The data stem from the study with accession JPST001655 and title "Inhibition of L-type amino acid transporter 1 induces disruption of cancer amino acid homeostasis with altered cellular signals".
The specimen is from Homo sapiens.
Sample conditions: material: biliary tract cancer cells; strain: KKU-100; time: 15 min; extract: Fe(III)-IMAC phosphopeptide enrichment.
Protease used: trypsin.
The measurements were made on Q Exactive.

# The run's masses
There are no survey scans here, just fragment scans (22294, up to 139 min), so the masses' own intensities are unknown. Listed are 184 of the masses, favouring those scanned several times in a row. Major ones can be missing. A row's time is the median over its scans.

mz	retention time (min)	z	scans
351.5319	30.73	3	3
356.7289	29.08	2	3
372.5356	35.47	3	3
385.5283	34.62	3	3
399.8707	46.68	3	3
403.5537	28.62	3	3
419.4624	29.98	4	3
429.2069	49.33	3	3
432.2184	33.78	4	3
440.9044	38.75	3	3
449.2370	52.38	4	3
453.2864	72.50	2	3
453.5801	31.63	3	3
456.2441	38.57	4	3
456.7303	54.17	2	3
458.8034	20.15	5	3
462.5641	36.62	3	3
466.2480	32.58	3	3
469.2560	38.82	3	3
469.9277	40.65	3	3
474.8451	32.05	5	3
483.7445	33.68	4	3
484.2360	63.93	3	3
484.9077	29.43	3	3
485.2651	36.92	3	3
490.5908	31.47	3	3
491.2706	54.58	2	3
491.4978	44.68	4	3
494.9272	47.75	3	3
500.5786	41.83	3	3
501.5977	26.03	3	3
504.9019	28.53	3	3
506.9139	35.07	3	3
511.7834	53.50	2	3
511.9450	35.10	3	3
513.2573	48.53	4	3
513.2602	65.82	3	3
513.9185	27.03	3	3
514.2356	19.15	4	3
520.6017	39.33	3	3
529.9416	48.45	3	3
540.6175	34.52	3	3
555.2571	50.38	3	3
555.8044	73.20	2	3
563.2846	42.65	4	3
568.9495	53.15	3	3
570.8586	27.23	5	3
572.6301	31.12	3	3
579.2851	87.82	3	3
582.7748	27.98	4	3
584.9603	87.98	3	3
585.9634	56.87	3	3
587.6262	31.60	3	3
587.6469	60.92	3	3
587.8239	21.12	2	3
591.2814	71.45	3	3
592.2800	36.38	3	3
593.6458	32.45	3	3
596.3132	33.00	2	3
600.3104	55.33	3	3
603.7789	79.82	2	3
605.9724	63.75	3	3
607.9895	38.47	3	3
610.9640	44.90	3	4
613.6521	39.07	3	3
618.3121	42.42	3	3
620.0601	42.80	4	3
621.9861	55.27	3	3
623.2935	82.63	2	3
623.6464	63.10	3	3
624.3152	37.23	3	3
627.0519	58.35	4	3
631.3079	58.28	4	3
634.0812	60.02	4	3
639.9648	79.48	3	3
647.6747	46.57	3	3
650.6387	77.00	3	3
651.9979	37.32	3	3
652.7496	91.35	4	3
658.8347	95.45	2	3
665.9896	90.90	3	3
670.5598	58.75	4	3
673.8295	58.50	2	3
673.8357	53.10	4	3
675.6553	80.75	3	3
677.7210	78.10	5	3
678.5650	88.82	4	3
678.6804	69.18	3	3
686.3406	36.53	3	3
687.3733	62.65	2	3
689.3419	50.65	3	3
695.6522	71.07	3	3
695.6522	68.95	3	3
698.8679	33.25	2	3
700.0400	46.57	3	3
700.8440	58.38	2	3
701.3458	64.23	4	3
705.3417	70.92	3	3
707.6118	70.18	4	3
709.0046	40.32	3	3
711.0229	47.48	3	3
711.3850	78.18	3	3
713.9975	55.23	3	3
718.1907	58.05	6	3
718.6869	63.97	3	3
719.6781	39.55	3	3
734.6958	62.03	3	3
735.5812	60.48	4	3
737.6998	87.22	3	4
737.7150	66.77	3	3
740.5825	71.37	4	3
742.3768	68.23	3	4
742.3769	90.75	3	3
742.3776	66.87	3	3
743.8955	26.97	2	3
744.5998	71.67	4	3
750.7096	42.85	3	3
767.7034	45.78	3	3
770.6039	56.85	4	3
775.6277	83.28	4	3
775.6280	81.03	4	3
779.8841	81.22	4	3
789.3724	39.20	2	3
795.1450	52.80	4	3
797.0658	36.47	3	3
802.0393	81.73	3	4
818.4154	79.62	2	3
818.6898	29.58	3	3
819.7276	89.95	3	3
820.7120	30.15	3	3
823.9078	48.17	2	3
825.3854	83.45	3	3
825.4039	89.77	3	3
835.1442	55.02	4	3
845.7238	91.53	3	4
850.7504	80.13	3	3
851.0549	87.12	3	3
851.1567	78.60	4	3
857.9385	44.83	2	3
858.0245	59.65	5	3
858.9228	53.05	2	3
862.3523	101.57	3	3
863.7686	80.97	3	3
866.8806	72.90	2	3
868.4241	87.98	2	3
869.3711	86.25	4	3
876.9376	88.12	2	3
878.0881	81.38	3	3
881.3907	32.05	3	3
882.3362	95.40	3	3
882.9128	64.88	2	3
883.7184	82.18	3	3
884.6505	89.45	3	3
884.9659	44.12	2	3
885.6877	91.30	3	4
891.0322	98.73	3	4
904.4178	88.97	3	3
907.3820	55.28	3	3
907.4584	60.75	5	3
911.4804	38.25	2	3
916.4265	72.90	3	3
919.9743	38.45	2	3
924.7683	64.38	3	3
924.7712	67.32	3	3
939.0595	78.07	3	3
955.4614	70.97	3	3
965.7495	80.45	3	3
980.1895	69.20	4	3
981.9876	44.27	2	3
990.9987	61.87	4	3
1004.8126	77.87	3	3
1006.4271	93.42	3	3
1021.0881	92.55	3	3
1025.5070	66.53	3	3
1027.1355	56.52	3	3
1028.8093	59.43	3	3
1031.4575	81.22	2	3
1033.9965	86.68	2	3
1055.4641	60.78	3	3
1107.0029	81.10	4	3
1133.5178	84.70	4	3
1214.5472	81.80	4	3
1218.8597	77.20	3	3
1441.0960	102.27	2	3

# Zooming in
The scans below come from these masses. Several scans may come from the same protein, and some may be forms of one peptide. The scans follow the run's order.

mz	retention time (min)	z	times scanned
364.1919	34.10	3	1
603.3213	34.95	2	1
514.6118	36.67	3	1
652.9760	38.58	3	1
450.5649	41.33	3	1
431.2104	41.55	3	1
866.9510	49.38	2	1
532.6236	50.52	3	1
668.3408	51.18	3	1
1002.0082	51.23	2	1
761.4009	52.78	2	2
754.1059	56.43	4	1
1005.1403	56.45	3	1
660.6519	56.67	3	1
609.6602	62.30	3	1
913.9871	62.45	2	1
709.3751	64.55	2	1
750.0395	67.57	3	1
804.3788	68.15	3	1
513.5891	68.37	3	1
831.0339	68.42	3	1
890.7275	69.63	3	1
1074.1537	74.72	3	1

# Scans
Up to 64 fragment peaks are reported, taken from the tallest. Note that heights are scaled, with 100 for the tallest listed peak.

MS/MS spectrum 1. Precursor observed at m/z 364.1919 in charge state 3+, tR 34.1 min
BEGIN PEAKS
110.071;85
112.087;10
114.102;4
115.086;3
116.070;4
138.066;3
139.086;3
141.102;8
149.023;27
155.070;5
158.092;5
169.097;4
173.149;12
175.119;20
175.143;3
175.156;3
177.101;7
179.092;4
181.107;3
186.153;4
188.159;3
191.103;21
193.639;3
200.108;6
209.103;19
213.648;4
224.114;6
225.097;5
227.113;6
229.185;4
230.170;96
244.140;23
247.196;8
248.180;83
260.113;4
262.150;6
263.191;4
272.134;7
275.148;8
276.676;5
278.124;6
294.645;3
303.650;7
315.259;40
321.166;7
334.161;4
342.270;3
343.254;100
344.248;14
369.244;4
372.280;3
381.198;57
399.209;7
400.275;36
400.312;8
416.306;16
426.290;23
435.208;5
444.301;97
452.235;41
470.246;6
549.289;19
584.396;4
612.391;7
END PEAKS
Peptide: [+229.1629]-LTPAHS[+79.9663]R (confident)
Fragment assignments:
imm(H) 110.07
imm(R-NH3) 112.09
internal PA-CO 141.10
y1-NH3 158.09
internal PA 169.10
y1 175.12
internal AH-CO 181.11
y3-H3PO4++ 191.10
internal AH 209.10
whole tag 230.17
y2-H3PO4 244.14
y5-H3PO4++ 275.15
a1 315.26
b1 343.25
y3-H3PO4 381.20
a2 416.31
b2-H2O 426.29
b2 444.30
y4-H3PO4 452.24
y5-H3PO4 549.29
a4 584.40
b4 612.39

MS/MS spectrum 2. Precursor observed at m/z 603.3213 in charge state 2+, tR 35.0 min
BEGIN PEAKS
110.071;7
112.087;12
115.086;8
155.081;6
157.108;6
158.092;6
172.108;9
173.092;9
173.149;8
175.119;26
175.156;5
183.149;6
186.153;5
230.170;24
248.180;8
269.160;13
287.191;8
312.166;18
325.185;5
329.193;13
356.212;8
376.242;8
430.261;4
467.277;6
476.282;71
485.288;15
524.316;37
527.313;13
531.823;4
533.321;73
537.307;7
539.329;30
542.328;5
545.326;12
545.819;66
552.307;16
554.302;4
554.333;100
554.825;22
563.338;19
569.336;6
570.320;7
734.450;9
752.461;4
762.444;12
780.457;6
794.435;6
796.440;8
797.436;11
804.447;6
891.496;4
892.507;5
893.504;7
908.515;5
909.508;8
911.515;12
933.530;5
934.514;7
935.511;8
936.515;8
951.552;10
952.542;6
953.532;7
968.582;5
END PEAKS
Peptide: [+229.1629]-GS[+79.9663]GRPLPGR (confident)
Fragment assignments:
imm(R-NH3) 112.09
y1-H2O 157.11
y1-NH3 158.09
y1 175.12
whole tag 230.17
b1 287.19
y3-NH3 312.17
y3 329.19
b2-H3PO4 356.21
b8-H3PO4++ 467.28
y5 539.33
precursor-H3PO4++ 554.33
b4-H3PO4 569.34

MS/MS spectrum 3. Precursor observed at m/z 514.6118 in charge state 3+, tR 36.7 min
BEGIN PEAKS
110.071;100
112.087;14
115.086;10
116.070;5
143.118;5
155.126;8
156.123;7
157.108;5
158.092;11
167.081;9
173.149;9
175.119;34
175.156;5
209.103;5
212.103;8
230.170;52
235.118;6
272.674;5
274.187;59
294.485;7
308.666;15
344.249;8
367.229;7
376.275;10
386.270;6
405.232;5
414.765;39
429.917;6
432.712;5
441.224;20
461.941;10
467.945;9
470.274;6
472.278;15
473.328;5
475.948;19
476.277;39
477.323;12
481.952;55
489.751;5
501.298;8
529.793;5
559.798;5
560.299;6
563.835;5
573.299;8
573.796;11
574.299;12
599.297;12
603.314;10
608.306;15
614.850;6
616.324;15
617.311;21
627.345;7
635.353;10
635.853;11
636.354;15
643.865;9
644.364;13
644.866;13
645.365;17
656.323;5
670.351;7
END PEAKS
Peptide: [+229.1629]-RDDGLK[+229.1629]GS[+79.9663]R (fairly confident)
Fragment assignments:
imm(R-NH3) 112.09
y1-H2O 157.11
y1-NH3 158.09
y1 175.12
whole tag 230.17
b3++ 308.67
b1 386.27
y6-H3PO4++ 414.77
y7-H3PO4++ 472.28
precursor-H3PO4+++ 481.95
b2 501.30
y8-H3PO4++ 529.79
b6-NH3++ 563.84
b3-NH3 599.30
b3 616.32
b4-NH3 656.32

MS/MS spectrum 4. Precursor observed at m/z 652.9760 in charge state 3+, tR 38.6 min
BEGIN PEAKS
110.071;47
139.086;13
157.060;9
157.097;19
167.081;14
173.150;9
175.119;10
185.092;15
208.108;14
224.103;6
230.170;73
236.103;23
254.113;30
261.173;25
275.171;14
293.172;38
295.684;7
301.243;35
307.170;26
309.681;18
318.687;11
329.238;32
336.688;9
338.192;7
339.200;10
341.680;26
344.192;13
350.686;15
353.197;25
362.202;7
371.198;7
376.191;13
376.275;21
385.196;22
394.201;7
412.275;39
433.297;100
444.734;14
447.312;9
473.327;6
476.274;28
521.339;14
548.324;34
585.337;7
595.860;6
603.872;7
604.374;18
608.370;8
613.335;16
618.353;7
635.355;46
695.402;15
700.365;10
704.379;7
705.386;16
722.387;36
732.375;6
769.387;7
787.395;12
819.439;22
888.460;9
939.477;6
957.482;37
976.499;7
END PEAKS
Peptide: [+229.1629]-VM[+15.9949]HSSPSS[+79.9663]PSSDGK[+229.1629] (fairly confident); alternatively [+229.1629]-VM[+15.9949]HSSPS[+79.9663]SPSSDGK[+229.1629] (doubtful)
Fragment assignments, assuming the first:
imm(H) 110.07
internal SP-CO 157.10
internal SP-H2O 167.08
internal SP 185.09
whole tag 230.17
a1 301.24
b3++ 307.17
b1 329.24
b4-H2O++ 341.68
b4++ 350.69
y1 376.28
b5-H2O++ 385.20
b5++ 394.20
b2-CH4SO 412.28
y2 433.30
y7-H3PO4++ 444.73
b2 476.27
y3 548.32
a3 585.34
b3 613.34
y4 635.36
b4 700.37
y5-H2O 704.38
y5 722.39
b5-H2O 769.39
b5 787.40
y6 819.44
y7-H3PO4 888.46

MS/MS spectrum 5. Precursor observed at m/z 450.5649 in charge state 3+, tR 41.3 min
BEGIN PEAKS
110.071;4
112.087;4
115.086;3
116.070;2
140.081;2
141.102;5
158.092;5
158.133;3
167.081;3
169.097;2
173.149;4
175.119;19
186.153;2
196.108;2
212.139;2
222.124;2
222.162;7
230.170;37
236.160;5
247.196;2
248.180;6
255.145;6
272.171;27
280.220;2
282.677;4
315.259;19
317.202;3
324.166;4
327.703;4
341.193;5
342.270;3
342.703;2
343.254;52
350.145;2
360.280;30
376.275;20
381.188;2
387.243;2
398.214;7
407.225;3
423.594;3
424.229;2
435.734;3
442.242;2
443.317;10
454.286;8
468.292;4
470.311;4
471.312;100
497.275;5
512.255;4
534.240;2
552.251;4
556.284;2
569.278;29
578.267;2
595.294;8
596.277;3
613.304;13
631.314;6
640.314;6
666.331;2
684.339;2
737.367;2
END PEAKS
Peptide: [+229.1629]-IQPAGNTS[+79.9663]PR (fairly confident)
Fragment assignments:
imm(R-NH3) 112.09
internal PA-CO 141.10
y1-NH3 158.09
internal PA 169.10
y1 175.12
whole tag 230.17
y2-NH3 255.15
y2 272.17
a1 315.26
y3-H3PO4 341.19
b1 343.25
y4-H3PO4 442.24
a2 443.32
b2-NH3 454.29
b2 471.31
y5-H3PO4 556.28
y6-H3PO4 613.30
y7-H3PO4 684.34

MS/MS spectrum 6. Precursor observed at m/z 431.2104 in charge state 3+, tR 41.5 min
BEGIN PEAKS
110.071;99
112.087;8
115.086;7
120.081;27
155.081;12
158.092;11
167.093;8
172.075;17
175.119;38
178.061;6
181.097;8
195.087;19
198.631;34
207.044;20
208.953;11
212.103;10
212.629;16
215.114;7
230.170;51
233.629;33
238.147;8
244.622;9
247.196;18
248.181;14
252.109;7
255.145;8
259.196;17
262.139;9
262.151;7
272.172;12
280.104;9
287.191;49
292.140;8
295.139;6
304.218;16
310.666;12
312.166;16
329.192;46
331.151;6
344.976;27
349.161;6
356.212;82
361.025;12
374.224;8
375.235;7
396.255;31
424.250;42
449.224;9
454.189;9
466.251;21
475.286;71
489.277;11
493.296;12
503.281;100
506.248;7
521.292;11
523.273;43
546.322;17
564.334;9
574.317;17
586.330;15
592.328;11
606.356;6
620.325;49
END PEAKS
Peptide: [+229.1629]-GS[+79.9663]FAPGHGPR (confident)
Fragment assignments:
imm(H) 110.07
imm(R-NH3) 112.09
imm(F) 120.08
internal PG 155.08
y1-NH3 158.09
internal GH-CO 167.09
y1 175.12
internal GH 195.09
whole tag 230.17
y4++ 233.63
internal GHG 252.11
y2-NH3 255.15
a1 259.20
y5++ 262.14
y2 272.17
b1 287.19
internal PGH 292.14
y6++ 310.67
y3-NH3 312.17
y3 329.19
internal PGHG 349.16
b2-H3PO4 356.21
y4-NH3 449.22
b2 454.19
y4 466.25
b3-H3PO4 503.28
y5-NH3 506.25
y5 523.27
b4-H3PO4 574.32
y6 620.33

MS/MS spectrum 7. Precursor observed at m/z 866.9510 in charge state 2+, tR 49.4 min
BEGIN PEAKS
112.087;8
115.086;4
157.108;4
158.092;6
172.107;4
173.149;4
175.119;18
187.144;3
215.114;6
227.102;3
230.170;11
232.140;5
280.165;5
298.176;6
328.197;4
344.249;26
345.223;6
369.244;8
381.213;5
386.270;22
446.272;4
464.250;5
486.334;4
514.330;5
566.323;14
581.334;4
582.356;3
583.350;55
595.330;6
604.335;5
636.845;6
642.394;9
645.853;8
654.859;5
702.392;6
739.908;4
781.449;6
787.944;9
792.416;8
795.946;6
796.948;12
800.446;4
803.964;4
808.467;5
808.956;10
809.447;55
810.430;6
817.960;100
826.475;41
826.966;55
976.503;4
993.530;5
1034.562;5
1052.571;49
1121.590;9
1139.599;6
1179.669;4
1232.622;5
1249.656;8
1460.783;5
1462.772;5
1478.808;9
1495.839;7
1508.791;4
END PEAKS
Peptide: [+229.1629]-RQS[+79.9663]PEPSPVTLGR (confident)
Fragment assignments:
imm(R-NH3) 112.09
y1-H2O 157.11
y1-NH3 158.09
y1 175.12
y2-NH3 215.11
internal PE 227.10
whole tag 230.17
y2 232.14
internal PVT-H2O 280.17
internal PVT 298.18
y3-NH3 328.20
y3 345.22
internal PSPV 381.21
b1 386.27
y4 446.27
a2 486.33
b2 514.33
b3-H3PO4 583.35
b9-H3PO4++ 595.33
y6 642.39
b10-H3PO4++ 645.85
b11-H3PO4++ 702.39
y8-H2O 808.47
b5-H3PO4 809.45
precursor-H3PO4++ 817.96
y8 826.48
b7-H3PO4 993.53
y10-H2O 1034.56
y10 1052.57
y11-H3PO4 1121.59
y12-H3PO4 1249.66

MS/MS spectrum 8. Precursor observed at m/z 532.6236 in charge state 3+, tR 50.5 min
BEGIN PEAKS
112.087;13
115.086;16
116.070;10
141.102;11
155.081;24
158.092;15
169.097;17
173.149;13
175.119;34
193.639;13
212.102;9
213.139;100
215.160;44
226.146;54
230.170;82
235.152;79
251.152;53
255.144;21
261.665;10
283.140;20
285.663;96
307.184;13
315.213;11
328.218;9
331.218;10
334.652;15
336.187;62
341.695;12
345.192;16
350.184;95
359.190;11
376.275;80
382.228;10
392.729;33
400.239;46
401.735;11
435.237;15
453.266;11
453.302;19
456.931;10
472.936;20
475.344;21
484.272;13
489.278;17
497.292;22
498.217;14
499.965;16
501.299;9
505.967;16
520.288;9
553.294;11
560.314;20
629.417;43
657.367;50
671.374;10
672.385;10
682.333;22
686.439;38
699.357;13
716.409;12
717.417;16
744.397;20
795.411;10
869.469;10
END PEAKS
Peptide: [+229.1629]-RDS[+79.9663]ELGPGVK[+229.1629] (confident)
Fragment assignments:
imm(R-NH3) 112.09
b1++ 193.64
internal GPG 212.10
whole tag 230.17
b2++ 251.15
b3-H3PO4++ 285.66
y4++ 315.21
b3++ 334.65
b4-H3PO4++ 350.18
y1 376.28
b6-H3PO4++ 435.24
y2 475.34
b2-NH3 484.27
precursor-H3PO4+++ 499.97
b2 501.30
y4 629.42
y5 686.44
b4-H3PO4 699.36
b6-H3PO4 869.47

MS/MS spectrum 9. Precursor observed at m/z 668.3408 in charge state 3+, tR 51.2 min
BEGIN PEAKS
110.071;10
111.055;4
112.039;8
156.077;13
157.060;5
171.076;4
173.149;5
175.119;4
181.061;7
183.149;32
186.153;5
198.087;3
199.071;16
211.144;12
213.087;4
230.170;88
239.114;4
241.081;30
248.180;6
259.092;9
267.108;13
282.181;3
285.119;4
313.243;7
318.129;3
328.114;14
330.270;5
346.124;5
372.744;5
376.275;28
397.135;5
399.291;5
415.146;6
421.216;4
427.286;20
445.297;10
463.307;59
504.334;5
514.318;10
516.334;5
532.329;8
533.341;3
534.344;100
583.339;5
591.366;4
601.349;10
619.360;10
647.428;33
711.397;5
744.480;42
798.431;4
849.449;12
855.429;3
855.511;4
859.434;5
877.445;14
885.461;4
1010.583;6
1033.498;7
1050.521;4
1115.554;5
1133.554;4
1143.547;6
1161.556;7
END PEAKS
Peptide: [+42.0106]-SESSSK[+229.1629]SS[+79.9663]QPLASK[+229.1629] (tentative); alternatively [+42.0106]-SESSSK[+229.1629]S[+79.9663]SQPLASK[+229.1629] (tentative)
Fragment assignments, assuming the first:
internal PL-CO 183.15
internal PL 211.14
whole tag 230.17
b2-H2O 241.08
b2 259.09
internal PLA 282.18
a3 318.13
b3-H2O 328.11
b3 346.12
y5++ 372.74
y1 376.28
b4-H2O 415.15
y2-H2O 445.30
y2 463.31
internal SSK[+229.1629]-H2O 514.32
y3-H2O 516.33
internal SSK[+229.1629] 532.33
y3 534.34
internal SSSK[+229.1629] 619.36
y4 647.43
y5 744.48
a6 849.45
y6-NH3 855.51
b6-H2O 859.43
b6 877.45
b8-H3PO4 1033.50
b9-H3PO4 1161.56

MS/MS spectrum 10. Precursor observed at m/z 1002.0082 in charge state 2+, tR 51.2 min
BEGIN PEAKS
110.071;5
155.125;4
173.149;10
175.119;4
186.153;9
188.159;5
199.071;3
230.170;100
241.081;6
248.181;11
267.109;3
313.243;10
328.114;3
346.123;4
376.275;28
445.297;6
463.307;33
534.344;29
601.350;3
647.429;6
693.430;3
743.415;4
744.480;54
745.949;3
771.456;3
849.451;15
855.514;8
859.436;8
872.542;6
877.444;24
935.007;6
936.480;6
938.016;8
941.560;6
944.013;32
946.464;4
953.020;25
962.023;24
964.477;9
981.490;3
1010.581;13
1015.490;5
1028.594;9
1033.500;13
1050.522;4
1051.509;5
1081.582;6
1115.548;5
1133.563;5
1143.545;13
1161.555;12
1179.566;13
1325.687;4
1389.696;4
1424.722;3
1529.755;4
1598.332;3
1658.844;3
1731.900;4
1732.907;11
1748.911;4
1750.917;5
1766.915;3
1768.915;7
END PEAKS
Peptide: [+42.0106]-SESSSK[+229.1629]SS[+79.9663]QPLASK[+229.1629] (confident)
Fragment assignments:
whole tag 230.17
b2-H2O 241.08
b3-H2O 328.11
b3 346.12
y1 376.28
y2-H2O 445.30
y2 463.31
y3 534.34
y4 647.43
y9-H3PO4++ 693.43
y5 744.48
a6 849.45
y6-NH3 855.51
b6-H2O 859.44
y6 872.54
b6 877.44
a7 936.48
y7-H3PO4 941.56
b7-H2O 946.46
precursor-H3PO4++ 953.02
b7 964.48
y8-H3PO4 1028.59
b8-H3PO4 1033.50
b9-H3PO4 1161.56
b13-H3PO4 1529.76

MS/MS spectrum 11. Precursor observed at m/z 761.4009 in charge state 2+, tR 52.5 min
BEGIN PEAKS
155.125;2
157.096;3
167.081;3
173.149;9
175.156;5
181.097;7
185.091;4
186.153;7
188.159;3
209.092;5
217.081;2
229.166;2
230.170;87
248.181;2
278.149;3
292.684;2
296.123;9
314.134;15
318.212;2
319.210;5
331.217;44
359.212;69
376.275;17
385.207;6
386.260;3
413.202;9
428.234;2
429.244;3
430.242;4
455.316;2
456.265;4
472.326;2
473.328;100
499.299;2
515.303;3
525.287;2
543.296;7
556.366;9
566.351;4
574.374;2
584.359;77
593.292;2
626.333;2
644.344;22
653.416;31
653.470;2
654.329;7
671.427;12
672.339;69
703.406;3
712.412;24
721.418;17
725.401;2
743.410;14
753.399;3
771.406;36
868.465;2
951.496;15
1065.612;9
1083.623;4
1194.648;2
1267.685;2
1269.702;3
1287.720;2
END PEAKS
Peptide: [+229.1629]-EPSEVPT[+79.9663]PK[+229.1629] (confident)
Fragment assignments:
internal PS-CO 157.10
internal PS-H2O 167.08
internal PS 185.09
internal SE 217.08
whole tag 230.17
internal PSE-H2O 296.12
internal PSE 314.13
a1 331.22
b1 359.21
y1 376.28
internal PSEV 413.20
y2-H2O 455.32
b2 456.27
y2 473.33
a3 515.30
b3-H2O 525.29
b3 543.30
y3-H3PO4 556.37
a4 644.34
y4-H3PO4 653.42
b4-H2O 654.33
b4 672.34
precursor-H3PO4++ 712.41
a5 743.41
b5-H2O 753.40
b5 771.41
b6 868.47
b7-H3PO4 951.50
y8-H3PO4 1065.61

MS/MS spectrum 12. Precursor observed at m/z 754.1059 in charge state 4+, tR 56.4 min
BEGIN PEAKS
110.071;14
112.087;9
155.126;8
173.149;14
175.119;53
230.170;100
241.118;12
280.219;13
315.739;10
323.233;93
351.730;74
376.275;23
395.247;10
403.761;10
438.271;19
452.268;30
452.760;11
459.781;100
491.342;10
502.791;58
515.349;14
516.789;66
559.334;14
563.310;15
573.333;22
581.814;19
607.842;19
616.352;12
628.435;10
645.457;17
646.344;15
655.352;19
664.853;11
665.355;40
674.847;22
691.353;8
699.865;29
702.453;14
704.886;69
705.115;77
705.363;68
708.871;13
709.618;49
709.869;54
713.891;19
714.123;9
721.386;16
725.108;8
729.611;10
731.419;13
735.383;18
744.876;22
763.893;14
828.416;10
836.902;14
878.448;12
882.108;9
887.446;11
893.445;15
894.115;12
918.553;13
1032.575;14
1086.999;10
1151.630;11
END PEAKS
Peptide: [+229.1629]-K[+229.1629]DSNELS[+79.9663]DS[+79.9663]AGEEDSADLK[+229.1629]R (confident)
Fragment assignments:
imm(R-NH3) 112.09
y1 175.12
whole tag 230.17
y3++ 323.23
b2++ 351.73
b3++ 395.25
b4++ 452.27
y6++ 459.78
y2-NH3 515.35
b5++ 516.79
b6++ 573.33
y8++ 581.81
b7-H3PO4++ 607.84
y3-NH3 628.44
y3 645.46
y9++ 646.34
b8-H3PO4++ 665.36
y10++ 674.85
b2 702.45
precursor-H3PO4++++ 729.61
y12-H3PO4++ 744.88
y6 918.55
b5 1032.58

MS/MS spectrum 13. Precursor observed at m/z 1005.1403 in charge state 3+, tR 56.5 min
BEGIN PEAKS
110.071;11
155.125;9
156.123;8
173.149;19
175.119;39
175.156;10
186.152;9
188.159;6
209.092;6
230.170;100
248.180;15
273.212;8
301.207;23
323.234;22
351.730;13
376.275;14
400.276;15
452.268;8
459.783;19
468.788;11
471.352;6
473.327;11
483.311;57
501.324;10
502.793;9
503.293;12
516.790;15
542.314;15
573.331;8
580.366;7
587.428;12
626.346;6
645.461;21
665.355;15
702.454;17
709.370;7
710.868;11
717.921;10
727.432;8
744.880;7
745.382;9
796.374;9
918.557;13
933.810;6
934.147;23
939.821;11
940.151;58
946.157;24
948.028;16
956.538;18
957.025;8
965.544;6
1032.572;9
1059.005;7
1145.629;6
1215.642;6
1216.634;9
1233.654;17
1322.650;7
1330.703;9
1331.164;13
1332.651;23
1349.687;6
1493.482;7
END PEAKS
Same neutral mass as scan 12, in a different charge state and at about the same time. Shared peaks include that scan's b5, b5++, b6++, y1, y3, y3++, y6 and y6++.
Peptide: [+229.1629]-K[+229.1629]DSNELS[+79.9663]DS[+79.9663]AGEEDSADLK[+229.1629]R (fairly confident)
Fragment assignments:
y1 175.12
whole tag 230.17
y3++ 323.23
b2++ 351.73
b4++ 452.27
y6++ 459.78
b5++ 516.79
b6++ 573.33
b1 587.43
y3 645.46
b8-H3PO4++ 665.36
b2 702.45
y12-H3PO4++ 744.88
y12-H3PO4++ isotope 745.38
y6 918.56
b5 1032.57

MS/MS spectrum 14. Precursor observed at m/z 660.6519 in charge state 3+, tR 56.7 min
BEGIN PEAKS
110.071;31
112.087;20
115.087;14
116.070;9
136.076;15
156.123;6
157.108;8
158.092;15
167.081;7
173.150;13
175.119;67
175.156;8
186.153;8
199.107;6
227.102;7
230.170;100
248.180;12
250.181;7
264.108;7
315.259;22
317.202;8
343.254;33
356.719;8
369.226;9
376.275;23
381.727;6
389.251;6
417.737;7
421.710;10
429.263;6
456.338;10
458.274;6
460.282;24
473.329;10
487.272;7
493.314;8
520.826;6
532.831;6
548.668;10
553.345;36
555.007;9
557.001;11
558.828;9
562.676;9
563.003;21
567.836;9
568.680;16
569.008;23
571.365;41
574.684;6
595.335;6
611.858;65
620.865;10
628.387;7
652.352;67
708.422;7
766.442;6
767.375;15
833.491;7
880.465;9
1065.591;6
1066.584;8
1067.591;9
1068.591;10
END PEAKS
Peptide: unknown

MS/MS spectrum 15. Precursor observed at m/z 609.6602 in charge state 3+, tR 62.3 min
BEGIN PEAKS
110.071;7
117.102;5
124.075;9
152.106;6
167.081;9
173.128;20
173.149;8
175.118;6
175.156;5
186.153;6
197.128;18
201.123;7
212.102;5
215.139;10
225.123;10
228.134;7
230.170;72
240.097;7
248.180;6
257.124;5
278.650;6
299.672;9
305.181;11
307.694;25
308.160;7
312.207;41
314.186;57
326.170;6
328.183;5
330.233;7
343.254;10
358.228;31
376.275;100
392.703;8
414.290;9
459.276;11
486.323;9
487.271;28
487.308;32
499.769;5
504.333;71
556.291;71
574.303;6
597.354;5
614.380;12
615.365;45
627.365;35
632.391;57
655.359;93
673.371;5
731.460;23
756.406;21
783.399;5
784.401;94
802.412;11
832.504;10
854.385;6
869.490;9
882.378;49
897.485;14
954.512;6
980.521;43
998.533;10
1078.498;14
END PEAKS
Peptide: [+229.1629]-QES[+79.9663]VELTVQQK[+229.1629] (confident)
Fragment assignments:
internal TV-CO 173.13
internal LT-H2O 197.13
internal TV 201.12
internal LT 215.14
internal VQ 228.13
whole tag 230.17
internal QQ 257.12
a1 330.23
b1 358.23
y1 376.28
a2 459.28
y2-H2O 486.32
b2 487.27
y2-NH3 487.31
y2 504.33
b3-H3PO4 556.29
y3-H2O 614.38
y3-NH3 615.37
y3 632.39
b4-H3PO4 655.36
y4 731.46
b5-H3PO4 784.40
y5 832.50
a5 854.39
b5 882.38
b6-H3PO4 897.49
b7-H3PO4 998.53
b7-H2O 1078.50

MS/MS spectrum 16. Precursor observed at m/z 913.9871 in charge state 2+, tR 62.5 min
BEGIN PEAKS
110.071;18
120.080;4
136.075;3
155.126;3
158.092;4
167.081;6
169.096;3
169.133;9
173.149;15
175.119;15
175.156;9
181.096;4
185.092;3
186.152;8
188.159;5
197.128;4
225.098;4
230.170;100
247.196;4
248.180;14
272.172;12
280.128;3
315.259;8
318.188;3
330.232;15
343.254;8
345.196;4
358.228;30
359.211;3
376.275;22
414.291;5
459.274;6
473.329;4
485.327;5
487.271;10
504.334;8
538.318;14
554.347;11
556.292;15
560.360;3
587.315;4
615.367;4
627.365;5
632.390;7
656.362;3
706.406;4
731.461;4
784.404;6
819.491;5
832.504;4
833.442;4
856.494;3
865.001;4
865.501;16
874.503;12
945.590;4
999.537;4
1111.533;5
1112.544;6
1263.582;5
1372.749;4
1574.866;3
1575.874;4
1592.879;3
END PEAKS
Same neutral mass as scan 15, in a different charge state and at about the same time. Shared peaks include that scan's b1, b2, y1, y2, y3, y4 and y5.
Peptide: [+229.1629]-QES[+79.9663]VELTVQQK[+229.1629] (confident)
Fragment assignments:
whole tag 230.17
a1 330.23
b1 358.23
y1 376.28
a2 459.27
b2 487.27
y2 504.33
b3-H3PO4 556.29
y3-NH3 615.37
y3 632.39
y4 731.46
b5-H3PO4 784.40
y5 832.50
precursor-H3PO4++ 865.00
y6 945.59

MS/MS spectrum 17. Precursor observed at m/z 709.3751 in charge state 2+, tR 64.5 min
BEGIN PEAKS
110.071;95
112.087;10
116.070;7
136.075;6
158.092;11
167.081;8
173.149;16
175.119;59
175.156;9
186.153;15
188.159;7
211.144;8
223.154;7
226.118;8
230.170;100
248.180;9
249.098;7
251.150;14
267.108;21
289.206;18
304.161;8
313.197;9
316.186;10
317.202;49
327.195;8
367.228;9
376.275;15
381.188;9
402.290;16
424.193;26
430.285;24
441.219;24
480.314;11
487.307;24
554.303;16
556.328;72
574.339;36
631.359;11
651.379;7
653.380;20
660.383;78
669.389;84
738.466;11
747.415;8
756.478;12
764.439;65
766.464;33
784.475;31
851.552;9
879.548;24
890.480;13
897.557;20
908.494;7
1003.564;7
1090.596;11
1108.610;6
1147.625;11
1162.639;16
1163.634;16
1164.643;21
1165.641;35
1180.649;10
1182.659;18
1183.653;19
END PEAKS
Peptide: [+229.1629]-SLGS[+79.9663]PLLHER (confident)
Fragment assignments:
imm(H) 110.07
imm(R-NH3) 112.09
y1-NH3 158.09
y1 175.12
internal PL 211.14
internal LH-CO 223.15
whole tag 230.17
internal HE-H2O 249.10
internal LH 251.15
internal HE 267.11
a1 289.21
y2 304.16
b1 317.20
a2 402.29
y3-NH3 424.19
b2 430.29
y3 441.22
b3 487.31
y4 554.30
b4-H3PO4 556.33
b5-H3PO4 653.38
precursor-H3PO4++ 660.38
y6-NH3 747.42
y6 764.44
b6-H3PO4 766.46
b7-H3PO4 879.55
y8-H3PO4 890.48
y9-H3PO4 1003.56

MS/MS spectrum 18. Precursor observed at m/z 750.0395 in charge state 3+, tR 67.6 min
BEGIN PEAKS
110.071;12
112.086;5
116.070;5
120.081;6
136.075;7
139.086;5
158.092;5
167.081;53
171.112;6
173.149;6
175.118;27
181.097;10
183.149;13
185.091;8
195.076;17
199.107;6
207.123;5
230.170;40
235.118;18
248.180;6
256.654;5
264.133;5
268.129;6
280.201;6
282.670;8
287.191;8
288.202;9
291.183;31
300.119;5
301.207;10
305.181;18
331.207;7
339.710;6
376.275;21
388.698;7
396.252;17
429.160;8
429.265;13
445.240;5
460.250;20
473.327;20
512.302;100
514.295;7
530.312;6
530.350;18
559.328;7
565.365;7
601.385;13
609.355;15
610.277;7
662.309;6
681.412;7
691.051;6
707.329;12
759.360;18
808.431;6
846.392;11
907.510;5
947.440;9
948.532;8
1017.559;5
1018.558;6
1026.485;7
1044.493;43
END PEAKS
Peptide: [+229.1629]-AQT[+79.9663]PPISSLPTSPSDEVGR (confident)
Fragment assignments:
imm(R-NH3) 112.09
y1-NH3 158.09
y1 175.12
whole tag 230.17
internal PSD 300.12
b1 301.21
y3 331.21
internal PSDE 429.16
b2 429.27
y4 460.25
b3-H3PO4 512.30
b4-H3PO4 609.36
b3 610.28
y6 662.31
b4 707.33
y7 759.36
y8 846.39
y9 947.44
y10-H2O 1026.49
y10 1044.49

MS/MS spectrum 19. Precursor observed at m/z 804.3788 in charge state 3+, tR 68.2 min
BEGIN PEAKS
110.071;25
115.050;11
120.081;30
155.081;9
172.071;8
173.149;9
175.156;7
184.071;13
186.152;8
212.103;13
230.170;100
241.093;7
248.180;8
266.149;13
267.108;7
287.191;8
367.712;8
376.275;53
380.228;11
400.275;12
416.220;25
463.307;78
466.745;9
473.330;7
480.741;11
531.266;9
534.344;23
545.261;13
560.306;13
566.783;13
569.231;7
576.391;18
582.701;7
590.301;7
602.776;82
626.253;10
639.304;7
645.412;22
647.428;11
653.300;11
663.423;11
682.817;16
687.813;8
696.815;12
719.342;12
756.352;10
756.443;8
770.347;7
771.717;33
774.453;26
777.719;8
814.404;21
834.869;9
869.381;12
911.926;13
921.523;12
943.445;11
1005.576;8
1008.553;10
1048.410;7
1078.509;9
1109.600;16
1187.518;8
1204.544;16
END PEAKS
Peptide: [+229.1629]-GLC[+57.0215]RDEEDTSFES[+79.9663]LSK[+229.1629] (confident)
Fragment assignments:
imm(F) 120.08
whole tag 230.17
b1 287.19
y1 376.28
b2 400.28
b5++ 416.22
y2 463.31
b6++ 480.74
b7++ 545.26
b3 560.31
y3 576.39
b8++ 602.78
y4-H3PO4 645.41
b9++ 653.30
b10-H2O++ 687.81
b10++ 696.82
b11++ 770.35
precursor-H3PO4+++ 771.72
y5-H3PO4 774.45
b5-NH3 814.40
b12++ 834.87
b13-H3PO4++ 869.38
y6-H3PO4 921.52
b6-NH3 943.45
y7-H3PO4 1008.55
y8-H3PO4 1109.60
b8-NH3 1187.52
b8 1204.54

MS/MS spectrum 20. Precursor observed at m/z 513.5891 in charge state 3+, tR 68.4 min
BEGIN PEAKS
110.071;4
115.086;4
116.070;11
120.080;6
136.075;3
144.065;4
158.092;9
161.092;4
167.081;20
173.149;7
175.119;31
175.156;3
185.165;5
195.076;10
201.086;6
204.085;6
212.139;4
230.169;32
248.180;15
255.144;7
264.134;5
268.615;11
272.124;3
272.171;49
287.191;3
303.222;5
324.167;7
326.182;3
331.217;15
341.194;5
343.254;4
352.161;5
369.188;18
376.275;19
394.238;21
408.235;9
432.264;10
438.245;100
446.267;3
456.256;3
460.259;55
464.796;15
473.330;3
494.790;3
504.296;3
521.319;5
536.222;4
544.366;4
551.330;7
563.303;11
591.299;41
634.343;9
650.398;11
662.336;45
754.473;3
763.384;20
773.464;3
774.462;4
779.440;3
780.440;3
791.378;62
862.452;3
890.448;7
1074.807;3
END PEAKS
Peptide: no peptide assigned

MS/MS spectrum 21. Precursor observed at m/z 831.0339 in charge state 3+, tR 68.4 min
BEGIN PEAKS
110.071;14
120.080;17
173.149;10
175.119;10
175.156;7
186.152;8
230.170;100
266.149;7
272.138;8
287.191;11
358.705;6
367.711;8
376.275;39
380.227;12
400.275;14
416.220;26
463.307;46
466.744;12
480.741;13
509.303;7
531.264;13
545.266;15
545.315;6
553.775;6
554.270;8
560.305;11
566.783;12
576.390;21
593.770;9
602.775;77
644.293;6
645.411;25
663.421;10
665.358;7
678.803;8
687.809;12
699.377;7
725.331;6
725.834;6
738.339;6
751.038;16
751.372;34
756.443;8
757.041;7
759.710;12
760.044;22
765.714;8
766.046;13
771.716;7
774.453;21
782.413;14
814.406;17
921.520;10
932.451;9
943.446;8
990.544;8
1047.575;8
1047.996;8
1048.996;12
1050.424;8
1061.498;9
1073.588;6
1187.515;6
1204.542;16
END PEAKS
Compared with scan 19, the neutral mass is about 79.97 Da heavier. The peaks in common include scan 19's b5++, b6++, b7++, b8, b8++, y1, y2 and y3.
Peptide: [+229.1629]-GLC[+57.0215]RDEEDT[+79.9663]SFES[+79.9663]LSK[+229.1629] (leaning); alternatively [+229.1629]-GLC[+57.0215]RDEEDTS[+79.9663]FES[+79.9663]LSK[+229.1629] (doubtful)
Fragment assignments, assuming the first:
imm(F) 120.08
whole tag 230.17
b1 287.19
b4++ 358.71
y1 376.28
b2 400.28
b5++ 416.22
y2 463.31
b6++ 480.74
b7++ 545.27
b3 560.31
y3 576.39
b8-H2O++ 593.77
b8++ 602.78
b9-H3PO4++ 644.29
y4-H3PO4 645.41
b10-H3PO4++ 687.81
b4-NH3 699.38
y5-H3PO4 774.45
b5-NH3 814.41
y6-H3PO4 921.52
b6-NH3 943.45
b8-NH3 1187.52
b8 1204.54

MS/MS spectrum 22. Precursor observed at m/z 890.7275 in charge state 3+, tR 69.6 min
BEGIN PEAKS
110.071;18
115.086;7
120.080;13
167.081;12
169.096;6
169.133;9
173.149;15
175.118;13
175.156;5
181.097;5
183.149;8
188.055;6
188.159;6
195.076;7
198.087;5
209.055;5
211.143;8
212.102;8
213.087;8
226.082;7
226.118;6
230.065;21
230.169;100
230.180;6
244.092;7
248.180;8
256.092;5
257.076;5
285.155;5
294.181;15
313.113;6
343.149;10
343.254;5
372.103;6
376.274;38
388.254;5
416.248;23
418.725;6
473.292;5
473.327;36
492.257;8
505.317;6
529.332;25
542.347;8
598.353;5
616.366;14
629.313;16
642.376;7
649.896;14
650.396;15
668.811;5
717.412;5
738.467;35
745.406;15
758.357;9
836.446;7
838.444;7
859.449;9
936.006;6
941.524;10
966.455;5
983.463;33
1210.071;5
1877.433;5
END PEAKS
Peptide: [+229.1629]-WISENQDSADVDPQEHS[+79.9663]FTR (leaning); alternatively [+229.1629]-WISENQDSADVDPQEHSFT[+79.9663]R (doubtful)
Fragment assignments, assuming the first:
imm(H) 110.07
imm(F) 120.08
y1 175.12
whole tag 230.17
a1 388.25
b1 416.25
y4-H3PO4 492.26
b2 529.33
b3-H2O 598.35
b3 616.37
y5-H3PO4 629.31
a4 717.41
b4 745.41
y6-H3PO4 758.36
b5 859.45
y8-H3PO4 983.46

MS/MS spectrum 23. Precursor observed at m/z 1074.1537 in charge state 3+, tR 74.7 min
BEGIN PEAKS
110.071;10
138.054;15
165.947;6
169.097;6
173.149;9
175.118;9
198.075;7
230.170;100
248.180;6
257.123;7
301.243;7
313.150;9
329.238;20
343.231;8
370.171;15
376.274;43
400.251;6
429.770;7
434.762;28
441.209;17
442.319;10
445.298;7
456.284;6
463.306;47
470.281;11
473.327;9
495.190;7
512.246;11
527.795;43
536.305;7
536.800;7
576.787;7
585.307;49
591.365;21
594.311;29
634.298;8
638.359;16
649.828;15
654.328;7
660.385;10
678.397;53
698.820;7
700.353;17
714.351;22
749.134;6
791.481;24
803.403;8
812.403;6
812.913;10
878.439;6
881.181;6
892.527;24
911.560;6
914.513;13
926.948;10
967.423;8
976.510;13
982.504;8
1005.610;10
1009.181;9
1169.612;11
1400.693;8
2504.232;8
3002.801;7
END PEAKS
Peptide: [+229.1629]-VLSRNS[+79.9663]ADDEELT[+79.9663]NDS[+79.9663]LTLSQSK[+229.1629] (fairly confident)
Fragment assignments:
whole tag 230.17
a1 301.24
b1 329.24
b4++ 343.23
y1 376.27
b5++ 400.25
b6-H3PO4++ 434.76
b2 442.32
y2-H2O 445.30
y2 463.31
b7-H3PO4++ 470.28
b8-H3PO4++ 527.80
b8++ 576.79
b9-H3PO4++ 585.31
y3 591.37
b9++ 634.30
b10-H3PO4++ 649.83
y4-H2O 660.39
y4 678.40
b10++ 698.82
b11-H3PO4++ 714.35
y5 791.48
y6 892.53
y7 1005.61
b9-H3PO4 1169.61

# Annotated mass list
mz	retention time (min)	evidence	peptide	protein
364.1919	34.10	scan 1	[+229.1629]-LTPAHS[+79.9663]R	FMNL1
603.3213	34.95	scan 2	[+229.1629]-GS[+79.9663]GRPLPGR	NOP9
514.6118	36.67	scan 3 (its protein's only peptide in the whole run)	[+229.1629]-RDDGLK[+229.1629]GS[+79.9663]R	UBE2F (rests on one peptide)
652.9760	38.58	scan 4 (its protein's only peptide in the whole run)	[+229.1629]-VM[+15.9949]HSSPSS[+79.9663]PSSDGK[+229.1629] (site uncertain)	OSBP2 (rests on one peptide)
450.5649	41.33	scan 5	[+229.1629]-IQPAGNTS[+79.9663]PR	CSNK1E
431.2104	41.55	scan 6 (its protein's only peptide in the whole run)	[+229.1629]-GS[+79.9663]FAPGHGPR	TMEM160 (rests on one peptide)
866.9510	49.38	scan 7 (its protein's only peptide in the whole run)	[+229.1629]-RQS[+79.9663]PEPSPVTLGR	BAZ1A (rests on one peptide)
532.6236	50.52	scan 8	[+229.1629]-RDS[+79.9663]ELGPGVK[+229.1629]	FMNL1
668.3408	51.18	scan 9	[+42.0106]-SESSSK[+229.1629]SS[+79.9663]QPLASK[+229.1629] (site uncertain)	HMGA1
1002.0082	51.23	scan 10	[+42.0106]-SESSSK[+229.1629]SS[+79.9663]QPLASK[+229.1629]	HMGA1
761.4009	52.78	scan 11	[+229.1629]-EPSEVPT[+79.9663]PK[+229.1629]	HMGA1
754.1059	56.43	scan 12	[+229.1629]-K[+229.1629]DSNELS[+79.9663]DS[+79.9663]AGEEDSADLK[+229.1629]R	MORC2
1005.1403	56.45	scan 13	[+229.1629]-K[+229.1629]DSNELS[+79.9663]DS[+79.9663]AGEEDSADLK[+229.1629]R	MORC2
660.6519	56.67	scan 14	not assigned	-
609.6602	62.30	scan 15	[+229.1629]-QES[+79.9663]VELTVQQK[+229.1629]	FGD1
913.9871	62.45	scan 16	[+229.1629]-QES[+79.9663]VELTVQQK[+229.1629]	FGD1
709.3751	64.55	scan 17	[+229.1629]-SLGS[+79.9663]PLLHER	TANK
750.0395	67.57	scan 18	[+229.1629]-AQT[+79.9663]PPISSLPTSPSDEVGR	HERC1
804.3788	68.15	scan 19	[+229.1629]-GLC[+57.0215]RDEEDTSFES[+79.9663]LSK[+229.1629]	TANK
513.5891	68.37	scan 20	not assigned	-
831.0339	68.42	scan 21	[+229.1629]-GLC[+57.0215]RDEEDT[+79.9663]SFES[+79.9663]LSK[+229.1629] (site uncertain)	TANK
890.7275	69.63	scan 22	[+229.1629]-WISENQDSADVDPQEHS[+79.9663]FTR (site uncertain)	HERC1
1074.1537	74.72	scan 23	[+229.1629]-VLSRNS[+79.9663]ADDEELT[+79.9663]NDS[+79.9663]LTLSQSK[+229.1629]	PHF14

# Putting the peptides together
- Scans 1 and 8: 2 peptides of Formin-like protein 1 (FMNL1, O95466). These scans cover residues 206-212 and 622-631 of its 1100 residues.
- Scans 9, 10 and 11: 2 peptides of High mobility group protein HMG-I/HMG-Y (HMGA1, P17096). These scans cover residues 2-15 and 47-55 of its 107 residues.
- Scans 17, 19 and 21: 2 peptides of TRAF family member-associated NF-kappa-B activator (TANK, Q92844). These scans cover residues 126-135 and 216-231 of its 425 residues.
- Scans 18 and 22: 2 peptides of Probable E3 ubiquitin-protein ligase HERC1 (HERC1, Q15751). These scans cover residues 1326-1345 and 2699-2717 of its 4861 residues.